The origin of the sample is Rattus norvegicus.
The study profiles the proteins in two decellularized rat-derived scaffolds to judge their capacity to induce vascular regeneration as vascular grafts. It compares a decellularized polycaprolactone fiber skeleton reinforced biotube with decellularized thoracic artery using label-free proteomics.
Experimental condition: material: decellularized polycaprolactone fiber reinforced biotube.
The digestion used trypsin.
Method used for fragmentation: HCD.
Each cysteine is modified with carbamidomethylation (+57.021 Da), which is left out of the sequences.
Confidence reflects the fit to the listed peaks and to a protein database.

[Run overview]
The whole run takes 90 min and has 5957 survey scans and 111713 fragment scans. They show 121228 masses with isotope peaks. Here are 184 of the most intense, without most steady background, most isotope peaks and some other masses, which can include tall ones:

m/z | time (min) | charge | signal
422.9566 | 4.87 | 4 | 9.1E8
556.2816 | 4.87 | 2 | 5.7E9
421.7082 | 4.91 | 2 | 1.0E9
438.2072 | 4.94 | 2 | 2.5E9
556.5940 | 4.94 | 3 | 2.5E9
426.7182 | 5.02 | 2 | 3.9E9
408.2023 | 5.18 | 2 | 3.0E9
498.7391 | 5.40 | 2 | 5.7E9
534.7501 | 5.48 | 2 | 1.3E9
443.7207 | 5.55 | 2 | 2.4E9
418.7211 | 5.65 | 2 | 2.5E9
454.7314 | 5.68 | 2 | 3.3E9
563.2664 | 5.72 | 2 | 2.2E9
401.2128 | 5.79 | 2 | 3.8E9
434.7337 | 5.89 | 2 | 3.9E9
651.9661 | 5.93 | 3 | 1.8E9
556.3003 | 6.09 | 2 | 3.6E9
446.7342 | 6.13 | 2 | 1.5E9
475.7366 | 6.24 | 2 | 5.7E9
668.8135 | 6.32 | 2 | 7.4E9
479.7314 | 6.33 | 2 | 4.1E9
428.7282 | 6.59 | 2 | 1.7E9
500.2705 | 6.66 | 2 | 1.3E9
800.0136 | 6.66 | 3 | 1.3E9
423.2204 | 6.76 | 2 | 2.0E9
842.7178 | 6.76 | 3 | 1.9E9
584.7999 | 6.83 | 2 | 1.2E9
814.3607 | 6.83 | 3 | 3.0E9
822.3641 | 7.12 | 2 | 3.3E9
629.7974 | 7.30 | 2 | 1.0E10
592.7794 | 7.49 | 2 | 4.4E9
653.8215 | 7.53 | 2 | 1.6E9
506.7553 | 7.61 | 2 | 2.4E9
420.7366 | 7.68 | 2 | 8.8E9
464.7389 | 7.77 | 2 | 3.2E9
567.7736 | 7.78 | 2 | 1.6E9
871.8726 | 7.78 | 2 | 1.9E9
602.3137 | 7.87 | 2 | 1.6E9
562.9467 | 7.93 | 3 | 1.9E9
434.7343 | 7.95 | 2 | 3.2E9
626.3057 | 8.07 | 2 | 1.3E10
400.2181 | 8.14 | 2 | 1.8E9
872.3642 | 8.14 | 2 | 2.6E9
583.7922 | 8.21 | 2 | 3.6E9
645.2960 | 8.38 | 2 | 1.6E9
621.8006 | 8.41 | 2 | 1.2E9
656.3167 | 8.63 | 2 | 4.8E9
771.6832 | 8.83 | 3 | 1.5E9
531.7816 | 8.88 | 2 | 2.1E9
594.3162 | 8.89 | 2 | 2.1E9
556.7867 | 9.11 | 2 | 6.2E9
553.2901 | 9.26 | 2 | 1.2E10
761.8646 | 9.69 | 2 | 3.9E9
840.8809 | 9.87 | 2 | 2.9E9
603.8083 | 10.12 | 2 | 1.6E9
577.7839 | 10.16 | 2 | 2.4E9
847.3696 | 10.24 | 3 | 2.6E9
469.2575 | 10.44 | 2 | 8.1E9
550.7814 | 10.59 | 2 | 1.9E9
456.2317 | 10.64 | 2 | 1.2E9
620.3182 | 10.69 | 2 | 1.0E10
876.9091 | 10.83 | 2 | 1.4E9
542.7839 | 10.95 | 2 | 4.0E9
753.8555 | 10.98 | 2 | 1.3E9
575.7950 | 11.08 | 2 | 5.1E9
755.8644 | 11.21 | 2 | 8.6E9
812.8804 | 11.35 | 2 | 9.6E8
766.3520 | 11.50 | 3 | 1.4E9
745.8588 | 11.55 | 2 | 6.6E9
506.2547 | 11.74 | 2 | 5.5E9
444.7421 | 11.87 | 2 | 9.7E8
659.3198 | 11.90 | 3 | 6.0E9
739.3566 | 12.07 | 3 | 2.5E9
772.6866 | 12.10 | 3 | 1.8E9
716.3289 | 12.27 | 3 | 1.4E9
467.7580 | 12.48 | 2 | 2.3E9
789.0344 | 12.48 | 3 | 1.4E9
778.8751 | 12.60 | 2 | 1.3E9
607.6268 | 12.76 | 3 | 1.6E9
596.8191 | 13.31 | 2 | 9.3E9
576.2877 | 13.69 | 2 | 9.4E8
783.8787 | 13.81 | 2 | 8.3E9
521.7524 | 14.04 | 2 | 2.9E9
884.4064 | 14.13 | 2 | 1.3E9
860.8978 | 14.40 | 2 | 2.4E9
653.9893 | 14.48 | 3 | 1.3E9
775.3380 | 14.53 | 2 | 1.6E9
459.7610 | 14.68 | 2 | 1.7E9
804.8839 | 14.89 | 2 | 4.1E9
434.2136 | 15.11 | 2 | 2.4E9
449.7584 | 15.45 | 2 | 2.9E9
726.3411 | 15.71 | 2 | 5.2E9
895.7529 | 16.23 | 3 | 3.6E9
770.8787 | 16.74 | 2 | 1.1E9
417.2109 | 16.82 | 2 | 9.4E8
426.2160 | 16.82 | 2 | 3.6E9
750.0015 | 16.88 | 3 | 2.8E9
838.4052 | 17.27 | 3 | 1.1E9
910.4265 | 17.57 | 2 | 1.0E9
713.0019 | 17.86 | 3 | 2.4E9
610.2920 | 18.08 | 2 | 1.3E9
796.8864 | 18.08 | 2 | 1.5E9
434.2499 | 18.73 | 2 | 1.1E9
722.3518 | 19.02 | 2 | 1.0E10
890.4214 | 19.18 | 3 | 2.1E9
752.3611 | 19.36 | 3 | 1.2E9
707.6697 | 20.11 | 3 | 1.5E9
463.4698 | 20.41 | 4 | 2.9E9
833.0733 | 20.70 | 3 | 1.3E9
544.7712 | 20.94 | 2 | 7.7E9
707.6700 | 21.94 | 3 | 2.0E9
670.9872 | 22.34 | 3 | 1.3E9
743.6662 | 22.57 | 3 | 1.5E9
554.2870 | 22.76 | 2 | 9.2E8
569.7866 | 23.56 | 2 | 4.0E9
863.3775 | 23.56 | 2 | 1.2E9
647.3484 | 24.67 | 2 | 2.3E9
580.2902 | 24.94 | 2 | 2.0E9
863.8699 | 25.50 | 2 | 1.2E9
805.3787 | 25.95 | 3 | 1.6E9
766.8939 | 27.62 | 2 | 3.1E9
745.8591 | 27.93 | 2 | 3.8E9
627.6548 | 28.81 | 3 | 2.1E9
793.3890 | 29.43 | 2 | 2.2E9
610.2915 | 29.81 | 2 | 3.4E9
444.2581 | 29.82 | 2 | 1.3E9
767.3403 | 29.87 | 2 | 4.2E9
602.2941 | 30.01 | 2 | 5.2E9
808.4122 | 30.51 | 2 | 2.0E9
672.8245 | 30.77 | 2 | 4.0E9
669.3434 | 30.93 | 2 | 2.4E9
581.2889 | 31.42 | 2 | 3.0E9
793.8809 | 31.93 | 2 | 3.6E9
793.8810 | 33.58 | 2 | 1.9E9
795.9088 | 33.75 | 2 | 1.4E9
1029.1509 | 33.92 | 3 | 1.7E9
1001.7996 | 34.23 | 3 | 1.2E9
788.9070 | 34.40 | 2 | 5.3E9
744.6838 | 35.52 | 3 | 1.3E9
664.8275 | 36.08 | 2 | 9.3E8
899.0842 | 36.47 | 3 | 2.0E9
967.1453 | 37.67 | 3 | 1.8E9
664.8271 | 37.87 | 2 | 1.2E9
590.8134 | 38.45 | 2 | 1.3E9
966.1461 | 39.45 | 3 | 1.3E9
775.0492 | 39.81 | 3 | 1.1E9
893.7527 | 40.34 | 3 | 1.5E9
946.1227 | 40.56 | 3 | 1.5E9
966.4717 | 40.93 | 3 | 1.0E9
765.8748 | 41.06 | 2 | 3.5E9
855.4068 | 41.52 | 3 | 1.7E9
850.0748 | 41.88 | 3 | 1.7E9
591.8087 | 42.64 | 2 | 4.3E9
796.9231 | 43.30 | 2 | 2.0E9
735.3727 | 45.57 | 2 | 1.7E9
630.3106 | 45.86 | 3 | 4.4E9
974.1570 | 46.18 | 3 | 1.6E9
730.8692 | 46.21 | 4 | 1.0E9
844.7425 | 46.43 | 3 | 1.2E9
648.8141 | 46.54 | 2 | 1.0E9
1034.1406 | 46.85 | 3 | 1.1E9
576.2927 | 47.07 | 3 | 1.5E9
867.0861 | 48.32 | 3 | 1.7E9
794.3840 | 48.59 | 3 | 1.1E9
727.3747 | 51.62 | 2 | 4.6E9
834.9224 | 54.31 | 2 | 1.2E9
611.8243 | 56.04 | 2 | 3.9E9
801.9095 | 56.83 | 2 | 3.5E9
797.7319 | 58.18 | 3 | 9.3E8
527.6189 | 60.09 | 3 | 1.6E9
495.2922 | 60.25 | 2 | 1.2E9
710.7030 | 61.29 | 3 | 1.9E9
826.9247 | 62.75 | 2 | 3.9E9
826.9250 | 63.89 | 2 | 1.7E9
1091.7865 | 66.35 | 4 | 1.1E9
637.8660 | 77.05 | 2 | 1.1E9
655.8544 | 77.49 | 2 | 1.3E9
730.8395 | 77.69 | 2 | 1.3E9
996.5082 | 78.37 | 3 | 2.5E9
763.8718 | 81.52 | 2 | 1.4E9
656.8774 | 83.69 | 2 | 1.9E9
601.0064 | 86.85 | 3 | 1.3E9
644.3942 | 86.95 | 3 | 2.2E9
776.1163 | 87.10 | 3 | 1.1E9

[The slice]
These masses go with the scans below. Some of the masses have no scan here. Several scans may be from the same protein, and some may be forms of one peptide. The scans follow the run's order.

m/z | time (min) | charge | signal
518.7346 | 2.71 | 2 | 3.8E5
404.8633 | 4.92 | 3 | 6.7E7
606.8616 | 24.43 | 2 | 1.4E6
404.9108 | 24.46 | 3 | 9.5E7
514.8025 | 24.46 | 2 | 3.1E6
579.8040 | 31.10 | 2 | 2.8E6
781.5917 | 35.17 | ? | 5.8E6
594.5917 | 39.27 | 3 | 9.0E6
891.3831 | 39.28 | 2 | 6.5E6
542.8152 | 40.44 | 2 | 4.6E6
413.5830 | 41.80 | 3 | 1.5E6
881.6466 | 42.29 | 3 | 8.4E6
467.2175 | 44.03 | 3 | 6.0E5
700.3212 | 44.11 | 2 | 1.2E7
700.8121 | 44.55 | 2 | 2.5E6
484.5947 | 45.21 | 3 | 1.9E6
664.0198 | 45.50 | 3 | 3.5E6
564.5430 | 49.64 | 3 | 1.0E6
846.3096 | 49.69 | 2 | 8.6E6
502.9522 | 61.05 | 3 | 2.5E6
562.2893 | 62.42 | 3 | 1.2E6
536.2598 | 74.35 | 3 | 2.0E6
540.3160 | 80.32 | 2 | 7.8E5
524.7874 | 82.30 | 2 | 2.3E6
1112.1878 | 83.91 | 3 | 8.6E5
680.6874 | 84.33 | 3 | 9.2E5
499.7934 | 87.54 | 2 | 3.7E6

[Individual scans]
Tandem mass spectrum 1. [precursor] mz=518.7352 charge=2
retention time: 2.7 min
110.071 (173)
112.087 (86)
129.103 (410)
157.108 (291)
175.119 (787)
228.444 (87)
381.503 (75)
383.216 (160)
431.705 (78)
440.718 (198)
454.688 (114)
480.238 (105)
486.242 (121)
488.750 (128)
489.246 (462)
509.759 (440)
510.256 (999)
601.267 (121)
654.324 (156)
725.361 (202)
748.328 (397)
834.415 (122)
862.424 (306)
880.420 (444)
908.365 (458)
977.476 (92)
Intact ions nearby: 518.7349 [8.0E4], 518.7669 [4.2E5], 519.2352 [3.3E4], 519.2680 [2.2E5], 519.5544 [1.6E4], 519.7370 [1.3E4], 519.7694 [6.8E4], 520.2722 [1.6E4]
Fragment assignments:
110.071: immonium H
112.087: immonium R-NH3
157.108: y1-H2O
175.119: y1
454.688: y7²⁺
486.242: y4
601.267: y5
748.328: y6
908.365: y7
Suggested sequence: KCFDSSHR
Est. probability: 0.99
Not ruled out: none close
Source protein: Ectonucleotide pyrophosphatase/phosphodiesterase family member 3 (Enpp3, P97675)

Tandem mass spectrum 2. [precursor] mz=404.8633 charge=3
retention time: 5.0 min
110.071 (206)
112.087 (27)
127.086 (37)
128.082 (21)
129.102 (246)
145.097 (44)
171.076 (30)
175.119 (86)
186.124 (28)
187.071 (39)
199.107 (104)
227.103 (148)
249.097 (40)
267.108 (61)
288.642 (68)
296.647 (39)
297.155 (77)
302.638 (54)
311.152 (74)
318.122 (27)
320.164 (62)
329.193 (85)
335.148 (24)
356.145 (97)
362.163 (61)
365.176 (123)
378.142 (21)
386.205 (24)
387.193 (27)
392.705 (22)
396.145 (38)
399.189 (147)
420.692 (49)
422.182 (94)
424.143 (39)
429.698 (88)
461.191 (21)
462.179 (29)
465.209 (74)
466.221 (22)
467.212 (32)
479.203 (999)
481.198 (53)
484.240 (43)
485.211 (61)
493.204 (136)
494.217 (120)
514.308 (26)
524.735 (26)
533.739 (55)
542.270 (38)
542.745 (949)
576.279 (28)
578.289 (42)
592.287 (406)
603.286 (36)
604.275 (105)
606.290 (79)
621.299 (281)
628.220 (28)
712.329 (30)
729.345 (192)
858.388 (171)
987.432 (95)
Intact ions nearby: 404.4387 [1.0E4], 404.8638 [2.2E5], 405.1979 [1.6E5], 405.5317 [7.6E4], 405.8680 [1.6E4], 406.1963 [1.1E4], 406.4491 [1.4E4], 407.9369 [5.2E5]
Fragment assignments:
110.071: immonium H
112.087: immonium R-NH3
175.119: y1
199.107: int(PE-CO)
227.103: int(PE)
249.097: int(EH-H2O)
267.108: int(EH)
296.647: y5²⁺
302.638: b5-NH3²⁺
311.152: b5²⁺
318.122: y2-NH3
335.148: y2
356.145: int(PEE)
362.163: y9³⁺
365.176: y6²⁺
399.189: prec-NH3³⁺
420.692: y7-H2O²⁺
422.182: y3
429.698: y7²⁺
461.191: y4-H2O
462.179: y4-NH3
467.212: b4-NH3
479.203: y4
484.240: b4
485.211: y8-H2O²⁺
493.204: int(PEEH)
494.217: y8²⁺
533.739: y9-H2O²⁺
542.745: y9²⁺
592.287: y5
603.286: b5-H2O
604.275: b5-NH3
606.290: int(PEEHI)
621.299: b5
729.345: y6
858.388: y7
987.432: y8
Suggested sequence: KPEEHIGSCR
Est. probability: 0.99
Not ruled out: none close
Source protein: Ectonucleotide pyrophosphatase/phosphodiesterase family member 3 (Enpp3, P97675)

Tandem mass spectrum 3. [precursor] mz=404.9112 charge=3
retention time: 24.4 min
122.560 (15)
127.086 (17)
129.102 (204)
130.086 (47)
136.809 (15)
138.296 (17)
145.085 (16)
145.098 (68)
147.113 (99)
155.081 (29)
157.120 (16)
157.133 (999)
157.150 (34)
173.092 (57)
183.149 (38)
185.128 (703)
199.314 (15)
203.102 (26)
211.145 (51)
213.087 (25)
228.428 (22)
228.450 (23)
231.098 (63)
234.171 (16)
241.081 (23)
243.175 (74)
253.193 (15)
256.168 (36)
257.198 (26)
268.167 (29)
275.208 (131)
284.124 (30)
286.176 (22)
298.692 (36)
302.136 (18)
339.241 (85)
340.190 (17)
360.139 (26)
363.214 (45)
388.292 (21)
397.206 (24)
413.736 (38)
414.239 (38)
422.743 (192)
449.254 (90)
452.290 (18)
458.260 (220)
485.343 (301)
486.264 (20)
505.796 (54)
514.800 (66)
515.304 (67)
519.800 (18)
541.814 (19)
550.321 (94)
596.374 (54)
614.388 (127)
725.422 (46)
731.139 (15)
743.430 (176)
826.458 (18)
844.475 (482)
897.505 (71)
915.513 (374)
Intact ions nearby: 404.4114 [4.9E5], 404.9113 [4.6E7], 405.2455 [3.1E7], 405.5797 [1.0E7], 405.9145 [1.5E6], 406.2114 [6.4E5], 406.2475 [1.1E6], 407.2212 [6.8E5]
Fragment assignments:
129.102: y1-H2O
130.086: y1-NH3
145.098: int(AT-CO)
147.113: y1
155.081: int(AT-H2O)
157.133: a2
173.092: int(AT)
183.149: int(PI-CO)
185.128: b2
203.102: int(TE-CO)
211.145: int(PI)
213.087: int(TE-H2O)
231.098: int(TE)
243.175: y4²⁺
256.168: int(ALA)
257.198: y2-H2O
268.167: int(LAT-H2O)
275.208: y2
284.124: int(ATE-H2O)
286.176: int(LAT)
298.692: y5-H2O²⁺
302.136: int(ATE)
339.241: int(PIK)
360.139: int(TEE)
363.214: y6-H2O²⁺
388.292: y3
413.736: y7-H2O²⁺
414.239: y7-H2O²⁺ iso1
422.743: y7²⁺
449.254: y8-H2O²⁺
452.290: b5-H2O
458.260: y8²⁺
485.343: y4
505.796: y9-H2O²⁺
514.800: y9²⁺
515.304: y9²⁺ iso1
541.814: y10-NH3²⁺
550.321: y10²⁺
596.374: y5-H2O
614.388: y5
725.422: y6-H2O
743.430: y6
826.458: y7-H2O
844.475: y7
897.505: y8-H2O
915.513: y8
Suggested sequence: LALATEEPIKK
Est. probability: 0.99
Not ruled out: none close
Source protein: Ectonucleotide pyrophosphatase/phosphodiesterase family member 3 (Enpp3, P97675)

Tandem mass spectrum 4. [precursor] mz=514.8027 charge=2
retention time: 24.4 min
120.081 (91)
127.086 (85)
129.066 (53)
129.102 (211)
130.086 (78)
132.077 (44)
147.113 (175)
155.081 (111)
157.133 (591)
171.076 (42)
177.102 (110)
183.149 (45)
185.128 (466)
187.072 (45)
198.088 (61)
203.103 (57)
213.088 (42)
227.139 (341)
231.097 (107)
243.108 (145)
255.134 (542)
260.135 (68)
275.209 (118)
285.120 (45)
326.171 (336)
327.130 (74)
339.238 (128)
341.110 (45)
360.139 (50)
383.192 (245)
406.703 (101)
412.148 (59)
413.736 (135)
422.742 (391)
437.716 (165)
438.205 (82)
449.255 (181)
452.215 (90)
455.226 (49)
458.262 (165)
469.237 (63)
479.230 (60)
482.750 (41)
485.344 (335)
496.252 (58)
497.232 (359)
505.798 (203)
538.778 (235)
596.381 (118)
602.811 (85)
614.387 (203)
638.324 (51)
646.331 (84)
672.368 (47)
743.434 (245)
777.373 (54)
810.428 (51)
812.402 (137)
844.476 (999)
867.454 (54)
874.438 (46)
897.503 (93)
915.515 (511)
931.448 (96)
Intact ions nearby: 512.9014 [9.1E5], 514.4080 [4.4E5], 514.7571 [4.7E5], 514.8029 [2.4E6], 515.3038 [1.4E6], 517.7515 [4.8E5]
Compared with scan 3, the neutral mass is about 184.12 Da lighter. The two peak together, so the shorter may have broken off the longer in the ion source. The peaks in common include that scan's y2, y4, y5, y6, y7, y7²⁺, y8 and y8²⁺.
Fragment assignments:
129.102: y1-H2O
130.086: y1-NH3
147.113: y1
157.133: a2
185.128: b2
203.103: int(TE-CO)
213.088: int(TE-H2O)
231.097: int(TE)
275.209: y2
339.238: int(PIK)
360.139: int(TEE)
413.736: y7-H2O²⁺
422.742: y7²⁺
449.255: y8-H2O²⁺
458.262: y8²⁺
485.344: y4
505.798: prec-H2O²⁺
596.381: y5-H2O
614.387: y5
743.434: y6
844.476: y7
897.503: y8-H2O
915.515: y8
Suggested sequence: LATEEPIKK
Est. probability: 0.99
Not ruled out: none close
Source protein: Ectonucleotide pyrophosphatase/phosphodiesterase family member 3 (Enpp3, P97675)

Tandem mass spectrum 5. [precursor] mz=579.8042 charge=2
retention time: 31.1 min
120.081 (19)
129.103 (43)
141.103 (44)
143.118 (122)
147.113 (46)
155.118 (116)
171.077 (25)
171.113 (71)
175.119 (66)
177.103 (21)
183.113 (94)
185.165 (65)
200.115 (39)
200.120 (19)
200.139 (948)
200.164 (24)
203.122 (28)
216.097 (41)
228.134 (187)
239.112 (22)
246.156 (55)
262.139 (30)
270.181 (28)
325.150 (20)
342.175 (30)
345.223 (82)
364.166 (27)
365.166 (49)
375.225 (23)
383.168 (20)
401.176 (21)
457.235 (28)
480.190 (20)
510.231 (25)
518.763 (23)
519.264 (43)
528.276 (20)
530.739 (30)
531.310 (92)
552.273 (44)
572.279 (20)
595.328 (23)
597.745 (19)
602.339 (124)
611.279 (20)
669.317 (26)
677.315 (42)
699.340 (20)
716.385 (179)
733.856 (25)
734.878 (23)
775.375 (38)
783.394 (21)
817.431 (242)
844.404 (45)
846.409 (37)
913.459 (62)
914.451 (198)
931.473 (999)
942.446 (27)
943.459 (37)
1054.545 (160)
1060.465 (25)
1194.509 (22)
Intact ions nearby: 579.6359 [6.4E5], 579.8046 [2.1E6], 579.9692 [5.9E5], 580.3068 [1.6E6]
Fragment assignments:
143.118: int(VA-CO)
171.113: int(VA)
175.119: y1
200.139: a2
216.097: int(NT)
228.134: b2
246.156: y2
325.150: b3-NH3
342.175: b3
345.223: y3
401.176: int(NTNA)
457.235: y8-H2O²⁺
531.310: y4
602.339: y5
611.279: b6-NH3
716.385: y6
817.431: y7
913.459: b8
914.451: y8-NH3
931.473: y8
Suggested sequence: NINTNAWVAR
Est. probability: 0.99
Not ruled out: none close
Source protein: Lysophospholipid acyltransferase 5 (Lpcat3, Q5FVN0)

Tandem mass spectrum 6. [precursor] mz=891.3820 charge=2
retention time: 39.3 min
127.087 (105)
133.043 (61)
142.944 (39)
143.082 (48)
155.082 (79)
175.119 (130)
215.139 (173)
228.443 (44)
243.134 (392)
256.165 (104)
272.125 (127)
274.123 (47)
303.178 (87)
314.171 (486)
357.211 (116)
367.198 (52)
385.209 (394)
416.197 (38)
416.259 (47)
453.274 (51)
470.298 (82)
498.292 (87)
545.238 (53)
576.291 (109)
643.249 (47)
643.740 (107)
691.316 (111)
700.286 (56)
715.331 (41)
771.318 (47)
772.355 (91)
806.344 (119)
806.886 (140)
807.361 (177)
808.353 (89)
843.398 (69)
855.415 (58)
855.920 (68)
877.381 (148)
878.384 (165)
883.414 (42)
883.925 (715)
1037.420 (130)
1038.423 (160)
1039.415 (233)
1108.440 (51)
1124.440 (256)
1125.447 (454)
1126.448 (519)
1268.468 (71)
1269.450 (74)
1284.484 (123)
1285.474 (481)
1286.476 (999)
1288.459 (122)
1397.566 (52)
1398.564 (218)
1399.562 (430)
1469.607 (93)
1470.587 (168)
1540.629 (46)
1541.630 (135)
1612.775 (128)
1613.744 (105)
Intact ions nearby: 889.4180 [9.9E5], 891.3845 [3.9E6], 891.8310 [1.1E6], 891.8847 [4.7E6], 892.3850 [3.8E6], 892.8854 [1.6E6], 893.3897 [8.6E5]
Fragment assignments:
133.043: immonium C(cam)
175.119: y1
215.139: a2
243.134: b2
256.165: int(AAL)
272.125: int(EAA)
303.178: y2
314.171: b3
357.211: a4
367.198: b4-H2O
385.209: b4
416.197: int(AALC)
416.259: y3
470.298: a5
498.292: b5
576.291: y4
691.316: y5
806.344: y6
877.381: y7
878.384: y7 iso1
1037.420: y8
1038.423: y8 iso1
1124.440: y9
1284.484: y10
1397.566: y11
Suggested sequence: LEAALCSCADDCLQR
Est. probability: 0.99
Not ruled out: none close
Source protein: Ectonucleotide pyrophosphatase/phosphodiesterase family member 3 (Enpp3, P97675)

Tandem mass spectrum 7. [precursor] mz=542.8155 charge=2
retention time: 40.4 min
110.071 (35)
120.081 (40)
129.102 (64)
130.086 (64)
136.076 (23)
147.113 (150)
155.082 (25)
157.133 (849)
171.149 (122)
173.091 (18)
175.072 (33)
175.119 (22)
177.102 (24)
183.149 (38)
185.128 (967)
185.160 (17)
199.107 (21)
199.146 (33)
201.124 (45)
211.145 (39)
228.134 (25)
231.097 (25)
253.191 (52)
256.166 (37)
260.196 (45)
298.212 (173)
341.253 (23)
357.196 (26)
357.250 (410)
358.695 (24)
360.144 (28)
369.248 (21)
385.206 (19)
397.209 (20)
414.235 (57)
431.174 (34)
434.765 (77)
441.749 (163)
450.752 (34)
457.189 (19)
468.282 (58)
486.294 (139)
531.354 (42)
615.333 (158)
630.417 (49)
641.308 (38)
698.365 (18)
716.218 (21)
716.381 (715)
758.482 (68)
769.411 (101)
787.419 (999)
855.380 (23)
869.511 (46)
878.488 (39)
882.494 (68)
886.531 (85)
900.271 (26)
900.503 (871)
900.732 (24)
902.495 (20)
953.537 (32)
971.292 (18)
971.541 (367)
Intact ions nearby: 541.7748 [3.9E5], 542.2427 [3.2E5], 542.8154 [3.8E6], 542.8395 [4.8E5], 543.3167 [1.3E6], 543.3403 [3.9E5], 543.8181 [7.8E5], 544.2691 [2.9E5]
Against scan 3, the neutral mass is about 128.10 Da lighter. Recurring here: that scan's b2 and y1. Shifted by that mass: that scan's y3 to 260.196 (y2 here), y4 to 357.250 (y3 here), y5 to 486.294 (y4 here), y6 to 615.333 (y5 here), y7 to 716.381 (y6 here).
Fragment assignments:
129.102: y1-H2O
130.086: y1-NH3
147.113: y1
155.082: int(AT-H2O)
157.133: a2
173.091: int(AT)
183.149: int(PI-CO)
185.128: b2
211.145: int(PI)
231.097: int(TE)
256.166: int(ALA)
260.196: y2
298.212: b3
341.253: a4
357.250: y3
358.695: y6²⁺
369.248: b4
385.206: y7-H2O²⁺
431.174: int(ATEE)
441.749: y8-H2O²⁺
450.752: y8²⁺
457.189: int(TEEP)
468.282: y4-H2O
486.294: y4
615.333: y5
698.365: y6-H2O
716.381: y6
769.411: y7-H2O
787.419: y7
882.494: y8-H2O
900.503: y8
953.537: y9-H2O
971.541: y9
Suggested sequence: LALATEEPIK
Est. probability: 0.99
Not ruled out: none close
Source protein: Ectonucleotide pyrophosphatase/phosphodiesterase family member 3 (Enpp3, P97675)

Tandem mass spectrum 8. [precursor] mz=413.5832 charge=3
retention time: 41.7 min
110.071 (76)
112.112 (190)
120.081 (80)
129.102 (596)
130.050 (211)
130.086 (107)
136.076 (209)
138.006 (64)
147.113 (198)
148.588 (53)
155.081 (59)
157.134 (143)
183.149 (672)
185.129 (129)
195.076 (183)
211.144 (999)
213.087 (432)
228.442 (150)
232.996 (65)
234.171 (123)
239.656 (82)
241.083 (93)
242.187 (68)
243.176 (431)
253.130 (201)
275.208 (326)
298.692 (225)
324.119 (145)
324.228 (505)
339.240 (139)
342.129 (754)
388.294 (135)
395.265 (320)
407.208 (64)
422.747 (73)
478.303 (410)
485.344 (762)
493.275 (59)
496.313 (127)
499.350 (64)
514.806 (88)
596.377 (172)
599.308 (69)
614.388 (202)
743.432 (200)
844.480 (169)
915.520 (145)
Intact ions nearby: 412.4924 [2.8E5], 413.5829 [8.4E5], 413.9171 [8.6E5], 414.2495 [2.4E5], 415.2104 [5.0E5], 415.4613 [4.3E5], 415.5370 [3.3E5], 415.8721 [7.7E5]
Compared with scan 3, this peptide measures about 26.02 Da heavier. Recurring here: scan 3's y4, y4²⁺, y5, y6, y7, y7²⁺, y8 and y9²⁺. Shifted by that mass: scan 3's b2 to 211.144.
Fragment assignments:
112.112: a1
129.102: y1-H2O
130.086: y1-NH3
147.113: y1
157.134: int(AL-CO)
183.149: a2
185.129: int(AL)
211.144: b2
242.187: int(IK)
243.176: y4²⁺
275.208: y2
298.692: y5-H2O²⁺
324.228: b3
339.240: int(PIK)
388.294: y3
395.265: b4
422.747: y7²⁺
478.303: b5-H2O
485.344: y4
496.313: b5
514.806: y9²⁺
596.377: y5-H2O
614.388: y5
743.432: y6
844.480: y7
915.520: y8
Suggested sequence: (+26)-LALATEEPIKK
Est. probability: 0.90
Not ruled out: none close
Source protein: Ectonucleotide pyrophosphatase/phosphodiesterase family member 3 (Enpp3, P97675)

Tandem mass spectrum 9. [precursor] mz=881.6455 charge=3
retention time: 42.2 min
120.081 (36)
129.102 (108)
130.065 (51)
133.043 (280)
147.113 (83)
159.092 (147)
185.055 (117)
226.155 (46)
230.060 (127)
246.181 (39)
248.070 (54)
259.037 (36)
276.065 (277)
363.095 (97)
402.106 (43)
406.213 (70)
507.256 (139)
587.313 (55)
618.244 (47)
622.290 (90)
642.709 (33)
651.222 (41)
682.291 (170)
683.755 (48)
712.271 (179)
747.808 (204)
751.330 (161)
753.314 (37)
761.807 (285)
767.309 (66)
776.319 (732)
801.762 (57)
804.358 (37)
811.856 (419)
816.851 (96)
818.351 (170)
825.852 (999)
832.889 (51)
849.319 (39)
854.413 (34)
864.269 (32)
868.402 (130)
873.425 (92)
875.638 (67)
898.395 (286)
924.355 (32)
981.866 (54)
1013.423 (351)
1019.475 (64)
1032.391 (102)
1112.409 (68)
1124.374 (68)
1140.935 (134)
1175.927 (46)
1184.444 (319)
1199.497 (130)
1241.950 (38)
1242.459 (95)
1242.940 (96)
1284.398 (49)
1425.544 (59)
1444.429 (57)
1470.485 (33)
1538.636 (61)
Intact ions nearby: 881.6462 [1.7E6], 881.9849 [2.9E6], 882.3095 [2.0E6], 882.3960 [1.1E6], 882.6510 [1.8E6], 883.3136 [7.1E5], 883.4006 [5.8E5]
Fragment assignments:
120.081: immonium F
129.102: y1-H2O
133.043: a1
147.113: y1
159.092: immonium W
246.181: y2
248.070: a2
276.065: b2
363.095: b3
402.106: b4-H2O
406.213: y3
507.256: y4
622.290: y5
642.709: b11²⁺
751.330: y6
864.269: b14-H2O²⁺
875.638: prec-H2O³⁺
898.395: y7
924.355: y14²⁺
981.866: y15²⁺
1013.423: y8
1032.391: y16²⁺
1112.409: y17²⁺
1124.374: b10
1140.935: y18²⁺
1175.927: y19-NH3²⁺
1184.444: y19²⁺
1199.497: y9
1241.950: y20²⁺
1242.459: y20²⁺ iso1
1284.398: b11
1444.429: b12
Suggested sequence: CDSGCTDRGDCCWDFEDTCVK
Est. probability: 0.99
Not ruled out: none close
Source protein: Ectonucleotide pyrophosphatase/phosphodiesterase family member 3 (Enpp3, P97675)

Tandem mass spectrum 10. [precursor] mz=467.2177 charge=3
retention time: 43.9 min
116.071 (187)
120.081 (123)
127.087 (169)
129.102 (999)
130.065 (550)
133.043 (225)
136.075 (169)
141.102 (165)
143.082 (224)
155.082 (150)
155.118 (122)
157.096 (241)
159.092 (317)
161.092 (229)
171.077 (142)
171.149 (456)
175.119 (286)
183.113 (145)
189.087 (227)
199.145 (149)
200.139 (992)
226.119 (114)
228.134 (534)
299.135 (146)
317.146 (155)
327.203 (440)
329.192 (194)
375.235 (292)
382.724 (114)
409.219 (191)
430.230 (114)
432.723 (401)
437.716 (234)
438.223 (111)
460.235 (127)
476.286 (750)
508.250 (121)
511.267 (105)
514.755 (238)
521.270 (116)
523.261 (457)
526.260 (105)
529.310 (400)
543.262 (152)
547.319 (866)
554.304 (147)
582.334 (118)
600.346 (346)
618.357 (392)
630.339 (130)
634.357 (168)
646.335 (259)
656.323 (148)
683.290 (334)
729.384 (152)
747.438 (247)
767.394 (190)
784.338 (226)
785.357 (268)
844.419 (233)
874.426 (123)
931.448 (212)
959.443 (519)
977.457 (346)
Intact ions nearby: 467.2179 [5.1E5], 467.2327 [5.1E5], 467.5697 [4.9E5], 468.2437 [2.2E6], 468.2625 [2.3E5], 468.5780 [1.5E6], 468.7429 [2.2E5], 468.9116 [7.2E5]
Fragment assignments:
120.081: immonium F
133.043: immonium C(cam)
159.092: immonium W
161.092: a2
171.077: b2-H2O
175.119: y1
189.087: b2
299.135: b3-H2O
317.146: b3
409.219: y3
430.230: b4
523.261: y4
683.290: y5
784.338: y6
Suggested sequence: STQIWTCNSFR
Est. probability: 0.99
Not ruled out: none close
Source protein: Ectonucleotide pyrophosphatase/phosphodiesterase family member 3 (Enpp3, P97675)
Looks chimeric with: GVSAGPGPMGLM(ox)GPR, charge 3, m/z 467.23; its peaks: b2 157.096, y3 329.192, b7 526.260, y6 646.335, y8 874.426, y9 931.448

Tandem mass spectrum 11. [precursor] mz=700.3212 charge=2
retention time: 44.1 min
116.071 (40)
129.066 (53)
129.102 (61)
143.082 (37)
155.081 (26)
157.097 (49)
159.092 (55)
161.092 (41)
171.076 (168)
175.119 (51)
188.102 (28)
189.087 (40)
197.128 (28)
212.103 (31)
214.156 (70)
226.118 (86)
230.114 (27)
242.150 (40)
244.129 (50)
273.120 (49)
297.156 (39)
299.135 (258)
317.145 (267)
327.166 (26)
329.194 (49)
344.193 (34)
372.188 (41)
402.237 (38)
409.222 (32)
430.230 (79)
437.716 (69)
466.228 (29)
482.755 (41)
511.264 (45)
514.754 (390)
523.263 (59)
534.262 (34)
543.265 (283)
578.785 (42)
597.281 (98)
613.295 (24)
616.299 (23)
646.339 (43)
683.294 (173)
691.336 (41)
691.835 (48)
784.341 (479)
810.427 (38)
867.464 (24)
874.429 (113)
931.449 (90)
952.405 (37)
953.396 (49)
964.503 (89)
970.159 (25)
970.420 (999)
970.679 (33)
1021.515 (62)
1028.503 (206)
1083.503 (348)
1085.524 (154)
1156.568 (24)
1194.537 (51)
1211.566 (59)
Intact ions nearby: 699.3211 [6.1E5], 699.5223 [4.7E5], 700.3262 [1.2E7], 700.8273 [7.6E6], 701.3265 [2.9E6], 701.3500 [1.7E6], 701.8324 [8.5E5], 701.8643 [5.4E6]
Same neutral mass as scan 10, in a different charge state and at about the same time. The peaks in common include scan 10's b2, b3, b4, y1, y3, y4, y5 and y6.
Fragment assignments:
159.092: immonium W
161.092: a2
171.076: b2-H2O
175.119: y1
189.087: b2
212.103: int(TQ-H2O)
214.156: int(QI-CO)
230.114: int(TQ)
242.150: int(QI)
299.135: b3-H2O
317.145: b3
402.237: a4
409.222: y3
430.230: b4
523.263: y4
597.281: y9-H2O²⁺
683.294: y5
784.341: y6
952.405: y7-H2O
953.396: y7-NH3
970.420: y7
1083.503: y8
1194.537: y9-NH3
1211.566: y9
Suggested sequence: STQIWTCNSFR
Est. probability: 0.99
Not ruled out: none close
Source protein: Ectonucleotide pyrophosphatase/phosphodiesterase family member 3 (Enpp3, P97675)
Looks chimeric with: GVSAGPGPMGLM(ox)GPR, charge 2, m/z 700.35; its peaks: b2 157.097, b3 244.129, y3 329.194, b5 372.188, y6 646.339, y8 874.429, y9 931.449, y10 1028.503, y11 1085.524, y12 1156.568

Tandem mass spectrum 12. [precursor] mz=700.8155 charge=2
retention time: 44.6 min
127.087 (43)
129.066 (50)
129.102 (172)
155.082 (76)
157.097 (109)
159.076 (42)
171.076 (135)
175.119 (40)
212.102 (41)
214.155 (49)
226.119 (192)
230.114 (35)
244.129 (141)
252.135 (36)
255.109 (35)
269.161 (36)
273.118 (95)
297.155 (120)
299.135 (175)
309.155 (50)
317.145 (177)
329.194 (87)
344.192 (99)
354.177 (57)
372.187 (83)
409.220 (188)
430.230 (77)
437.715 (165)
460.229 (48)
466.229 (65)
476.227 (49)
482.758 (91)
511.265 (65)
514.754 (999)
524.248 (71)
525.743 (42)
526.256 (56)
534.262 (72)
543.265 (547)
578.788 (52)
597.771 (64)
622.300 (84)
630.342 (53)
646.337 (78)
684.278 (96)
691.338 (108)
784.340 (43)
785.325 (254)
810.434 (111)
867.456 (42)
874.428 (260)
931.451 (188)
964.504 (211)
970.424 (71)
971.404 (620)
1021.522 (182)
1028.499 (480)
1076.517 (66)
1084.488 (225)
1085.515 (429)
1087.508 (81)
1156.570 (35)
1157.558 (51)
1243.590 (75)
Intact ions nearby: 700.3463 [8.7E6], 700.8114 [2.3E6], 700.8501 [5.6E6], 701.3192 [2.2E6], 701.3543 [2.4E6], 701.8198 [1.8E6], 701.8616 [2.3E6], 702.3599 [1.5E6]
Relative to scan 10, this peptide measures about 0.99 Da heavier. The peaks in common include that scan's b3, b4, y1 and y3. Moved by the same mass: scan 10's y4 to 524.248, y5 to 684.278, y6 to 785.325.
Fragment assignments:
171.076: b2-H2O
175.119: y1
299.135: b3-H2O
317.145: b3
409.220: y3
430.230: b4
524.248: y4
597.771: y9-H2O²⁺
684.278: y5
785.325: y6
971.404: y7
1084.488: y8
Suggested sequence: STQIWTCN(deam)SFR
Est. probability: 0.99
Not ruled out: none close
Source protein: Ectonucleotide pyrophosphatase/phosphodiesterase family member 3 (Enpp3, P97675)

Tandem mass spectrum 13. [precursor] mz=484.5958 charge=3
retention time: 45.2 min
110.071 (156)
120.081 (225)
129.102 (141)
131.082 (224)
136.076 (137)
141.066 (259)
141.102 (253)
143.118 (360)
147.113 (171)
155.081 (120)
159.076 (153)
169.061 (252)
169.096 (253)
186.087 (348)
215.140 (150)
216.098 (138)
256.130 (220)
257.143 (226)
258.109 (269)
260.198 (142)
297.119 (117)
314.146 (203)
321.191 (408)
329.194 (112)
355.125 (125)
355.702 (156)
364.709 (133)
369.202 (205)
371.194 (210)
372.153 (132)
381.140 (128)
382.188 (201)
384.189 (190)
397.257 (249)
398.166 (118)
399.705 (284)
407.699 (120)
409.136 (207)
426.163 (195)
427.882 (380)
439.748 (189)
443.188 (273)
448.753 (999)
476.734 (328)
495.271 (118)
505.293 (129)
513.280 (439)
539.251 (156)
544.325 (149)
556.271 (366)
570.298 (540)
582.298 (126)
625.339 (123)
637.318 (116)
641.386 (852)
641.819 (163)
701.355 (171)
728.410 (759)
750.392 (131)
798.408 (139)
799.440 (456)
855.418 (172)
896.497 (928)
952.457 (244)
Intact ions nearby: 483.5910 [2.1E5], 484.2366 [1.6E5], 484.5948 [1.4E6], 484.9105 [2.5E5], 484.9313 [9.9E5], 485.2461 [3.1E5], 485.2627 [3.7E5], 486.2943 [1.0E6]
Fragment assignments:
110.071: immonium H
120.081: immonium F
129.102: y1-H2O
131.082: int(AS-CO)
141.066: int(AS-H2O)
141.102: int(PA-CO)
147.113: y1
159.076: int(AS)
169.061: b2-NH3
169.096: int(PA)
186.087: b2
256.130: int(PAS)
258.109: int(QE)
260.198: y2
297.119: b3-NH3
314.146: b3
321.191: y5²⁺
355.702: y6-H2O²⁺
364.709: y6²⁺
371.194: int(QEI)
372.153: int(NQE)
382.188: int(PFH)
397.257: y3
426.163: b4-NH3
439.748: y8-H2O²⁺
443.188: b4
448.753: y8²⁺
495.271: int(PFHI)
505.293: y9²⁺
539.251: b5-NH3
544.325: y4
556.271: b5
625.339: y11-NH3²⁺
641.386: y5
728.410: y6
799.440: y7
896.497: y8
Suggested sequence: ANQEIPASPFHIK
Est. probability: 0.90
Not ruled out: none close
Source protein: Filamin-C (Flnc, D3ZHA0)

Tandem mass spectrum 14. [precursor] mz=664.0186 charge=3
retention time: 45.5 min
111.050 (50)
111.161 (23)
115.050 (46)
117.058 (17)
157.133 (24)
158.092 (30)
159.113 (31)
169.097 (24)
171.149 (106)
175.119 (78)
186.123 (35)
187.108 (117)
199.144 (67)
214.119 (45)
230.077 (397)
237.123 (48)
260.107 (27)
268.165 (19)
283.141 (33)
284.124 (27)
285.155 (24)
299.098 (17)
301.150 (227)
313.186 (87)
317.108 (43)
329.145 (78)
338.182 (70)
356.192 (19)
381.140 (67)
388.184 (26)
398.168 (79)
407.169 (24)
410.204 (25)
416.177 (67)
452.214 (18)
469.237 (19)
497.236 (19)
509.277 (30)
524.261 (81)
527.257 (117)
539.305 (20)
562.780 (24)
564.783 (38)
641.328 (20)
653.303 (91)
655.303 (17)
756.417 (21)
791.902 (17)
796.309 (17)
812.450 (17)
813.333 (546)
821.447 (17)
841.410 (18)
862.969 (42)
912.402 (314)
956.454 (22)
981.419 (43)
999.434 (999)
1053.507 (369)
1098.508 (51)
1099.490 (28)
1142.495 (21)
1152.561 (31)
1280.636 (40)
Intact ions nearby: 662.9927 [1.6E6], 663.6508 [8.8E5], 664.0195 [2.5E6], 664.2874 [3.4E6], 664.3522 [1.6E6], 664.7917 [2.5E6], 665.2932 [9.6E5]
Fragment assignments:
158.092: y1-NH3
171.149: a2
175.119: y1
199.144: b2
313.186: b3
527.257: y9²⁺
539.305: y4
821.447: b9-NH3
956.454: y8
1053.507: y9
1280.636: y12
Suggested sequence: VVNVANLGAVPSSQDNIHR
Est. probability: 0.90
Not ruled out: none close
Source protein: AP-3 complex subunit beta (Ap3b1, A0ABK0LIE5)
Looks chimeric with: GGDVSVCEWYR, charge 2, m/z 664.29; its peaks: b2 115.050, b3 230.077, b4 329.145, y2 338.182, b5 416.177, y3 524.261, y4 653.303, y5 813.333, y6 912.402, y7 999.434, y8 1098.508

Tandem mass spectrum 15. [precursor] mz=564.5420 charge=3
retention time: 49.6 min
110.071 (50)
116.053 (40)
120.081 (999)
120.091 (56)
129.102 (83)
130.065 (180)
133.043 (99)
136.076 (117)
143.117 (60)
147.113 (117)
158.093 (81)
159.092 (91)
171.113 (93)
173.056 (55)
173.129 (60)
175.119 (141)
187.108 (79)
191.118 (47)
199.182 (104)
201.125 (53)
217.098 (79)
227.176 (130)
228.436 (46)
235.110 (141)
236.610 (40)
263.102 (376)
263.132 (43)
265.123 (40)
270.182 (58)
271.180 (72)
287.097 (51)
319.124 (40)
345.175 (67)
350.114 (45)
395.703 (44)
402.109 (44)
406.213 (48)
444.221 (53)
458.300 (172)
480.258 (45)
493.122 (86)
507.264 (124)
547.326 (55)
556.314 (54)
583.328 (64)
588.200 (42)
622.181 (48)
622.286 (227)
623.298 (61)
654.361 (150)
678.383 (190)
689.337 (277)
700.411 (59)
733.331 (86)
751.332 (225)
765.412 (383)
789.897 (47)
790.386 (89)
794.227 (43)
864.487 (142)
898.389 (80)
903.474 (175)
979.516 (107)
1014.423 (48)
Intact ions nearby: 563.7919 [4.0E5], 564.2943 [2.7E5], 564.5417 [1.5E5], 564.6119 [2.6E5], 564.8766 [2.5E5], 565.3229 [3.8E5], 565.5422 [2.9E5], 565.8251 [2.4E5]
Relative to scan 9, this peptide measures about 951.31 Da lighter. Shared peaks include that scan's y1, y3, y4, y5, y6 and y7. Moved by the same mass: scan 9's b12 to 493.122 (b4 here).
Fragment assignments:
120.081: immonium F
129.102: y1-H2O
133.043: immonium C(cam)
147.113: y1
159.092: immonium W
173.056: b2
406.213: y3
493.122: b4
507.264: y4
622.181: int(DCCW)
622.286: y5
733.331: y6-H2O
751.332: y6
794.227: b6
898.389: y7
Suggested sequence: GDCCWDFEDTCVK
Est. probability: 0.99
Not ruled out: none close
Source protein: Ectonucleotide pyrophosphatase/phosphodiesterase family member 3 (Enpp3, P97675)

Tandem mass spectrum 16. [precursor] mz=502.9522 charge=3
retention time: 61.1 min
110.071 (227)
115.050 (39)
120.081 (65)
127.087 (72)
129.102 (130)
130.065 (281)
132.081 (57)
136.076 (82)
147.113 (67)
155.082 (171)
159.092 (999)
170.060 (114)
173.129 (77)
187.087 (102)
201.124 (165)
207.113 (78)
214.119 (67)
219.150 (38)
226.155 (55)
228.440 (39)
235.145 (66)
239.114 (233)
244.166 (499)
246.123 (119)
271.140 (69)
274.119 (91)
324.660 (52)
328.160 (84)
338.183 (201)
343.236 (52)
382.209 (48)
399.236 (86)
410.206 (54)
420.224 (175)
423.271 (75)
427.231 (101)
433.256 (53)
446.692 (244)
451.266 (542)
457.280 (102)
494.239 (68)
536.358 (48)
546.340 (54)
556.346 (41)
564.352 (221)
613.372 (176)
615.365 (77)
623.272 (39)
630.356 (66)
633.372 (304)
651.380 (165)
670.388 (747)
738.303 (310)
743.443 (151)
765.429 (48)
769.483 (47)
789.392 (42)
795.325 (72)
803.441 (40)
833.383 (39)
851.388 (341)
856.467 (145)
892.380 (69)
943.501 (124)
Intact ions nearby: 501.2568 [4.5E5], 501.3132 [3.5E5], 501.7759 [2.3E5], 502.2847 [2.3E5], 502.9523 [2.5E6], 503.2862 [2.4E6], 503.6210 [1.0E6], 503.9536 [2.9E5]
Fragment assignments:
110.071: immonium H
115.050: int(GG)
129.102: y1-H2O
147.113: y1
159.092: immonium W
173.129: int(TV-CO)
201.124: int(TV)
214.119: int(VN)
226.155: y2-H2O
239.114: b2
244.166: y2
246.123: int(SW-CO)
271.140: int(GVN)
274.119: int(SW)
328.160: int(GGVN)
338.183: b3
343.236: y3
420.224: y8-NH3²⁺
423.271: a4
433.256: b4-H2O
451.266: b4
457.280: y4
536.358: a5
546.340: b5-H2O
556.346: y5
564.352: b5
613.372: y6
633.372: b6-H2O
651.380: b6
670.388: y7
856.467: y8
943.501: y9
Suggested sequence: HTVIISWGGVNVPK
Est. probability: 0.99
Not ruled out: none close
Source protein: Filamin-C (Flnc, D3ZHA0)

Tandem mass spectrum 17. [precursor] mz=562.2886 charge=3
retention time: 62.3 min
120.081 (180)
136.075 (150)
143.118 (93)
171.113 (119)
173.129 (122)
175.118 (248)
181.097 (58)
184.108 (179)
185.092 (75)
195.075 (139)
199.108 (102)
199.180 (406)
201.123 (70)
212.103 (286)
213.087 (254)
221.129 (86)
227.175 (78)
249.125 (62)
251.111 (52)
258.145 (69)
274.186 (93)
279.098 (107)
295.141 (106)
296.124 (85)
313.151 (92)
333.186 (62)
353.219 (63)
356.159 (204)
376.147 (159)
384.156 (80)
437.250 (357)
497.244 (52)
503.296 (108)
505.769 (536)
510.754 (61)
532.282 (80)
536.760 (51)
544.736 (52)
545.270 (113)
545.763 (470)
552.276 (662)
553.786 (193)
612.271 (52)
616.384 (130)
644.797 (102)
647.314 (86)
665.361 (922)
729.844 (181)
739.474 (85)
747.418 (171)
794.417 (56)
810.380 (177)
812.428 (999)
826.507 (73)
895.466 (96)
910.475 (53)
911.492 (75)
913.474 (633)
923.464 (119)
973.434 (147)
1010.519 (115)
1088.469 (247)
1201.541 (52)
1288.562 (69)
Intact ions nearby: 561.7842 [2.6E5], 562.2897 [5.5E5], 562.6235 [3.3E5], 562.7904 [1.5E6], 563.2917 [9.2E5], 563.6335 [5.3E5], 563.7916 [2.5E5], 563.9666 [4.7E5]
Fragment assignments:
136.075: immonium Y
175.118: y1
199.180: a2
227.175: b2
532.282: y5
544.736: y9²⁺
644.797: y11²⁺
647.314: y6
729.844: y13²⁺
810.380: y7
973.434: y8
1088.469: y9
1201.541: y10
1288.562: y11
Suggested sequence: LIGLSIDYYDGGKDR
Est. probability: 0.99
Not ruled out: none close
Source protein: Lysophospholipid acyltransferase 5 (Lpcat3, Q5FVN0)

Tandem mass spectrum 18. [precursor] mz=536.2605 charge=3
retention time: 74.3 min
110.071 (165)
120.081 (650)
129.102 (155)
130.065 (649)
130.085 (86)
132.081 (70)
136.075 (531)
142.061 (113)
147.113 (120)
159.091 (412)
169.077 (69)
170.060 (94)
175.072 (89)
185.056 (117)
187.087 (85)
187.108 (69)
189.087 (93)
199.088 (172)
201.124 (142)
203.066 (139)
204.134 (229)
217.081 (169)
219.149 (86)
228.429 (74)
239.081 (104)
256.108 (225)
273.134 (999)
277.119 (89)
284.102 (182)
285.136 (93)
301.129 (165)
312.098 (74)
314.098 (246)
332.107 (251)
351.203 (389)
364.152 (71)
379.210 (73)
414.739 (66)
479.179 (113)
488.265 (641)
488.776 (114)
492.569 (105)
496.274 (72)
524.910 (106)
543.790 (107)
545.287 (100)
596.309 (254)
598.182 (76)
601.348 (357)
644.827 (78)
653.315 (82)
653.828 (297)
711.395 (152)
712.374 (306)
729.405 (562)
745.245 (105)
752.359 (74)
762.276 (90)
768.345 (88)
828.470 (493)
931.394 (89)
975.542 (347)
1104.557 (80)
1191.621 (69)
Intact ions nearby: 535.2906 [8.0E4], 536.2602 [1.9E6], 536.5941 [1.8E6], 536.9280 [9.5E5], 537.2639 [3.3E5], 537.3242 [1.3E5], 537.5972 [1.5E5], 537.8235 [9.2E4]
Fragment assignments:
110.071: immonium H
120.081: immonium F
129.102: y1-H2O
130.085: y1-NH3
147.113: y1
159.091: immonium W
175.072: int(DS-CO)
185.056: int(DS-H2O)
187.108: y2-NH3
189.087: int(SE-CO)
203.066: int(DS)
204.134: y2
217.081: int(SE)
273.134: a2
277.119: int(EF)
284.102: b2-NH3
285.136: int(HF)
301.129: b2
314.098: int(DSE-H2O)
332.107: int(DSE)
351.203: y3
364.152: int(SEF)
379.210: int(QLH)
414.739: y7²⁺
479.179: int(DSEF)
488.265: y4
543.790: y9-H2O²⁺
596.309: y10²⁺
601.348: y5
644.827: y11-H2O²⁺
653.828: y11²⁺
712.374: y6-NH3
729.405: y6
762.276: b6-NH3
828.470: y7
975.542: y8
1191.621: y10
Suggested sequence: NWDSEFVQLHFGK
Est. probability: 0.98
Not ruled out: none close
Source protein: Electrogenic aspartate/glutamate antiporter SLC25A13, mitochondrial (Slc25a13, F1LZW6)

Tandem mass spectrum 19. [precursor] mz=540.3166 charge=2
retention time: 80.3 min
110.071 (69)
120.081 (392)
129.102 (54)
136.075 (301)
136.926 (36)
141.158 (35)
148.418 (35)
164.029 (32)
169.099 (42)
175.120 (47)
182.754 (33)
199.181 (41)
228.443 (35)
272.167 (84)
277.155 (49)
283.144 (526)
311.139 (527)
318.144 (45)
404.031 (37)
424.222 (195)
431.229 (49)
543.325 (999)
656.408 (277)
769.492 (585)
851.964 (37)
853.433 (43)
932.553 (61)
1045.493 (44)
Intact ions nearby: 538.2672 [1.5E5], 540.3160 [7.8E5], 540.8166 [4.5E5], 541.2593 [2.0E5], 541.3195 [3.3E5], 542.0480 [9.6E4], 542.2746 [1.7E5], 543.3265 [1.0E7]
Fragment assignments:
120.081: immonium F
136.075: immonium Y
169.099: int(PA)
175.120: y1
272.167: y5²⁺
277.155: int(YL)
283.144: a2
311.139: b2
424.222: b3
543.325: y5
656.408: y6
769.492: y7
932.553: y8
Suggested sequence: FYLLPALSR
Est. probability: 0.99
Not ruled out: none close
Source protein: Glycosylphosphatidylinositol anchor attachment 1 (Gpaa1, F7EVW7)

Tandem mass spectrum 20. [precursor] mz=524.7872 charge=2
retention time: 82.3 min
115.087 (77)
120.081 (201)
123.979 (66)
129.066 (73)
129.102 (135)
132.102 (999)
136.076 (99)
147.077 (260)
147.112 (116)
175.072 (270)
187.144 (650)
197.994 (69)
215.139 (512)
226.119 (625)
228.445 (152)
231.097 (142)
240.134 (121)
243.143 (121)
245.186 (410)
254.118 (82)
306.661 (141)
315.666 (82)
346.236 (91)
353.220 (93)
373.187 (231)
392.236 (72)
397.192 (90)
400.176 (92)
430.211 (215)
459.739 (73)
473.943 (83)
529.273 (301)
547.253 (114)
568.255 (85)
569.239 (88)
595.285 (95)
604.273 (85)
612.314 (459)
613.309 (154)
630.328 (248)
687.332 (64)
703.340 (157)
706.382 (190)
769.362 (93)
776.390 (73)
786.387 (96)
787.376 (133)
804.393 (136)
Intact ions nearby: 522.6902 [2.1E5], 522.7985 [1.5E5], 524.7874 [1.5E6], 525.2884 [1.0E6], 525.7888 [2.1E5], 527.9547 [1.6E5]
Fragment assignments:
120.081: immonium F
132.102: y1
147.077: a2
175.072: b2
245.186: y2
346.236: y3
373.187: int(PQF)
430.211: int(PQFG)
529.273: int(PQFGV)
547.253: b5
604.273: b6
630.328: int(PQFGVT)
703.340: b7
776.390: a8
786.387: b8-H2O
804.393: b8
Suggested sequence: SSPQFGVTLL
Est. probability: 0.99
Not ruled out: none close
Source protein: Electrogenic aspartate/glutamate antiporter SLC25A13, mitochondrial (Slc25a13, F1LZW6)

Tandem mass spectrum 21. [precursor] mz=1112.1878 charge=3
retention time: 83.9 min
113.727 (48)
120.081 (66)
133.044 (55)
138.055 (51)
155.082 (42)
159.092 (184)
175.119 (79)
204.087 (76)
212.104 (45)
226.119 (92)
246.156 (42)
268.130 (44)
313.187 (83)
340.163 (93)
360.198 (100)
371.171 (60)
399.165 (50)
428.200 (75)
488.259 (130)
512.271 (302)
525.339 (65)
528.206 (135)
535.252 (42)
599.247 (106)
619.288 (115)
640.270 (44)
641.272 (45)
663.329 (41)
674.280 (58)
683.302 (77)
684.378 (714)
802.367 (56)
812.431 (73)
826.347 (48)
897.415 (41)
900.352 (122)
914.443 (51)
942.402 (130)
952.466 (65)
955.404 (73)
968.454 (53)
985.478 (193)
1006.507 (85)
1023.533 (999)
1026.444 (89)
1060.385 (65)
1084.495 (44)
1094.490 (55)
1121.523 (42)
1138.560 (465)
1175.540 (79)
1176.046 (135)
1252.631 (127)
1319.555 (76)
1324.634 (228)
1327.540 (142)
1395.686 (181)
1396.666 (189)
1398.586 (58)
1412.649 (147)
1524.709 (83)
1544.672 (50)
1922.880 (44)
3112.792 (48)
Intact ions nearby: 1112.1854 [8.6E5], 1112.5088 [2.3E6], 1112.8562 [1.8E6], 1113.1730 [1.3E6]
Fragment assignments:
133.044: immonium C(cam)
155.082: int(PG)
159.092: immonium W
175.119: y1
212.104: int(PN)
226.119: int(QP)
246.156: y2
313.187: b4
340.163: int(PNQ)
360.198: y3
399.165: int(PDW)
488.259: y4
512.271: y9²⁺
525.339: b6
528.206: int(PDWE)
599.247: int(PDWEA)
684.378: y6
812.431: y7
897.415: b9-NH3
914.443: b9
968.454: b10-NH3
985.478: b10
1006.507: y9-NH3
1023.533: y9
1121.523: b12-H2O
1138.560: y10
1175.540: y20²⁺
1176.046: y20²⁺ iso1
1252.631: b13
1324.634: y11
1395.686: y12
1412.649: b14
1524.709: y13
1922.880: y16
Suggested sequence: ALGALVDNCAPGLCPDWEAWDPNQPVQNAR
Est. probability: 0.99
Not ruled out: none close
Source protein: Filamin-C (Flnc, D3ZHA0)

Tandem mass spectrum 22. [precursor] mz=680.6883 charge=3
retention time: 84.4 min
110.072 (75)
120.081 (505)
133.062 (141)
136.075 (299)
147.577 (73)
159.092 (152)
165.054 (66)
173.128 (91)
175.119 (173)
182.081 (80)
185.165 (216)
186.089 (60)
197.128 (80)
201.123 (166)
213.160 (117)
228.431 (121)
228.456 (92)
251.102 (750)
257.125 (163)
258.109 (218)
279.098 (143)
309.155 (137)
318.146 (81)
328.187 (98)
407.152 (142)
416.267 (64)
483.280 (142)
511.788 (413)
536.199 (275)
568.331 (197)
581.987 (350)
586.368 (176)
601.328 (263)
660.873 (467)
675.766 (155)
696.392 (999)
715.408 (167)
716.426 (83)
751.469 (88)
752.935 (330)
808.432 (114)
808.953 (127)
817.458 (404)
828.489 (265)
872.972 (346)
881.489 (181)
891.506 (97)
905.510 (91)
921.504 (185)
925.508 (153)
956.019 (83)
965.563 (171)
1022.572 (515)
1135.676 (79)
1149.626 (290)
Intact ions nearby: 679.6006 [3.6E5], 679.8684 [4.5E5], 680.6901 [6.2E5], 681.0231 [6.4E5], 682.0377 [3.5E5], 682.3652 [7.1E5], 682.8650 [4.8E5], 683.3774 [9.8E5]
Fragment assignments:
110.072: immonium H
136.075: immonium Y
175.119: y1
185.165: int(VL-CO)
186.089: int(GQ)
213.160: int(VL)
251.102: a2
257.125: int(AGQ)
258.109: int(QE)
279.098: b2
407.152: b3
416.267: y3
483.280: y8²⁺
511.788: y9²⁺
536.199: b4
568.331: y10²⁺
586.368: y5
660.873: y12²⁺
696.392: y13²⁺
715.408: y6
752.935: y14²⁺
808.953: y15-NH3²⁺
817.458: y15²⁺
828.489: y7
872.972: y16-NH3²⁺
881.489: y16²⁺
965.563: y8
1022.572: y9
1135.676: y10
Suggested sequence: DYQEIAGQLGHLEAVLQR
Est. probability: 0.99
Not ruled out: none close
Source protein: PML nuclear body scaffold (Pml, F1M589)

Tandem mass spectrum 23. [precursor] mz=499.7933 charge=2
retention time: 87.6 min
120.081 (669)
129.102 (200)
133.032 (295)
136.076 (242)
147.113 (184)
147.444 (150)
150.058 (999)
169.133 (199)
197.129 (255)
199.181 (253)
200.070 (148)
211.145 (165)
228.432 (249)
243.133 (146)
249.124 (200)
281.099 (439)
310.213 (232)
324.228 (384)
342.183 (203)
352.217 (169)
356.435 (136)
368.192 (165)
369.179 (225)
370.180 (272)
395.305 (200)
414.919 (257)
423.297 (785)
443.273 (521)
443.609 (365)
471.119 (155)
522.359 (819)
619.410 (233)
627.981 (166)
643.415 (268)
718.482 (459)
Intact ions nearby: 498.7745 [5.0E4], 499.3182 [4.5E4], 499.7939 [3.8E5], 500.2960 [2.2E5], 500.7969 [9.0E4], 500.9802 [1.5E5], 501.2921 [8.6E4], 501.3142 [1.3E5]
Fragment assignments:
150.058: y1
169.133: a2
197.129: b2
211.145: int(PI)
281.099: y2
310.213: b3
324.228: int(PII)
423.297: b4
522.359: b5
619.410: b6
718.482: b7
Suggested sequence: VPIIVPVMM
Est. probability: 0.99
Not ruled out: none close
Source protein: AP-3 complex subunit beta (Ap3b1, A0ABK0LIE5)

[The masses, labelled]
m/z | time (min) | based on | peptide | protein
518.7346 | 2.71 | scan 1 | KCFDSSHR | Enpp3
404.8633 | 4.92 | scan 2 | KPEEHIGSCR | Enpp3
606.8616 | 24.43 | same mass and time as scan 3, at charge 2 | LALATEEPIKK | Enpp3
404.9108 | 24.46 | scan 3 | LALATEEPIKK | Enpp3
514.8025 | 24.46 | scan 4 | LATEEPIKK | Enpp3
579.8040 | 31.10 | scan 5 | NINTNAWVAR | Lpcat3
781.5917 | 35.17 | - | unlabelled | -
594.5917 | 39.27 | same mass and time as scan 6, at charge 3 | LEAALCSCADDCLQR | Enpp3
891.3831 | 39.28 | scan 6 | LEAALCSCADDCLQR | Enpp3
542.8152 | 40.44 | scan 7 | LALATEEPIK | Enpp3
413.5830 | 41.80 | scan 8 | (+26)-LALATEEPIKK | Enpp3
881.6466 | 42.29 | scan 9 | CDSGCTDRGDCCWDFEDTCVK | Enpp3
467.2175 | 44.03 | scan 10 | STQIWTCNSFR | Enpp3
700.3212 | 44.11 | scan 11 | STQIWTCNSFR | Enpp3
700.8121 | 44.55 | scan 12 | STQIWTCN(deam)SFR | Enpp3
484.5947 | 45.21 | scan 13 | ANQEIPASPFHIK | Flnc
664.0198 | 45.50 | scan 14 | VVNVANLGAVPSSQDNIHR | Ap3b1
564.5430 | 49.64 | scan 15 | GDCCWDFEDTCVK | Enpp3
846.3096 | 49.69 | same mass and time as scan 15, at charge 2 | GDCCWDFEDTCVK | Enpp3
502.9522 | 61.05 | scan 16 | HTVIISWGGVNVPK | Flnc
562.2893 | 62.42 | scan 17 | LIGLSIDYYDGGKDR | Lpcat3
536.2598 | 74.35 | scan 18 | NWDSEFVQLHFGK | Slc25a13
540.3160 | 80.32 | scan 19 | FYLLPALSR | Gpaa1
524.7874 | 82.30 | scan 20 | SSPQFGVTLL | Slc25a13
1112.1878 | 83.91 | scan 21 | ALGALVDNCAPGLCPDWEAWDPNQPVQNAR | Flnc
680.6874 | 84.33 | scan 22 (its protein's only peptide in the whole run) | DYQEIAGQLGHLEAVLQR | Pml (rests on one peptide)
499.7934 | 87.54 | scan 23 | VPIIVPVMM | Ap3b1

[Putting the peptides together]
- Scans 1, 2, 3, 4, 6, 7, 8, 9, 10, 11, 12 and 15: 9 peptides of Ectonucleotide pyrophosphatase/phosphodiesterase family member 3 (Enpp3, P97675). These scans cover residues 5-15, 47-56, 58-65, 72-103 and 109-123 of its 875 residues.
- Scans 5 and 17: 2 peptides of Lysophospholipid acyltransferase 5 (Lpcat3, Q5FVN0). These scans cover residues 152-166 and 338-347 of its 487 residues.
- Scans 13, 16 and 21: 3 peptides of Filamin-C (Flnc, D3ZHA0). These scans cover residues 191-220, 739-752 and 849-861 of its 2726 residues.
- Scans 14 and 23: 2 peptides of AP-3 complex subunit beta (Ap3b1, A0ABK0LIE5). These scans cover residues 144-152 and 1031-1049 of its 1099 residues.
- Scans 18 and 20: 2 peptides of Electrogenic aspartate/glutamate antiporter SLC25A13, mitochondrial (Slc25a13, F1LZW6). These scans cover residues 128-140 and 590-599 of its 676 residues.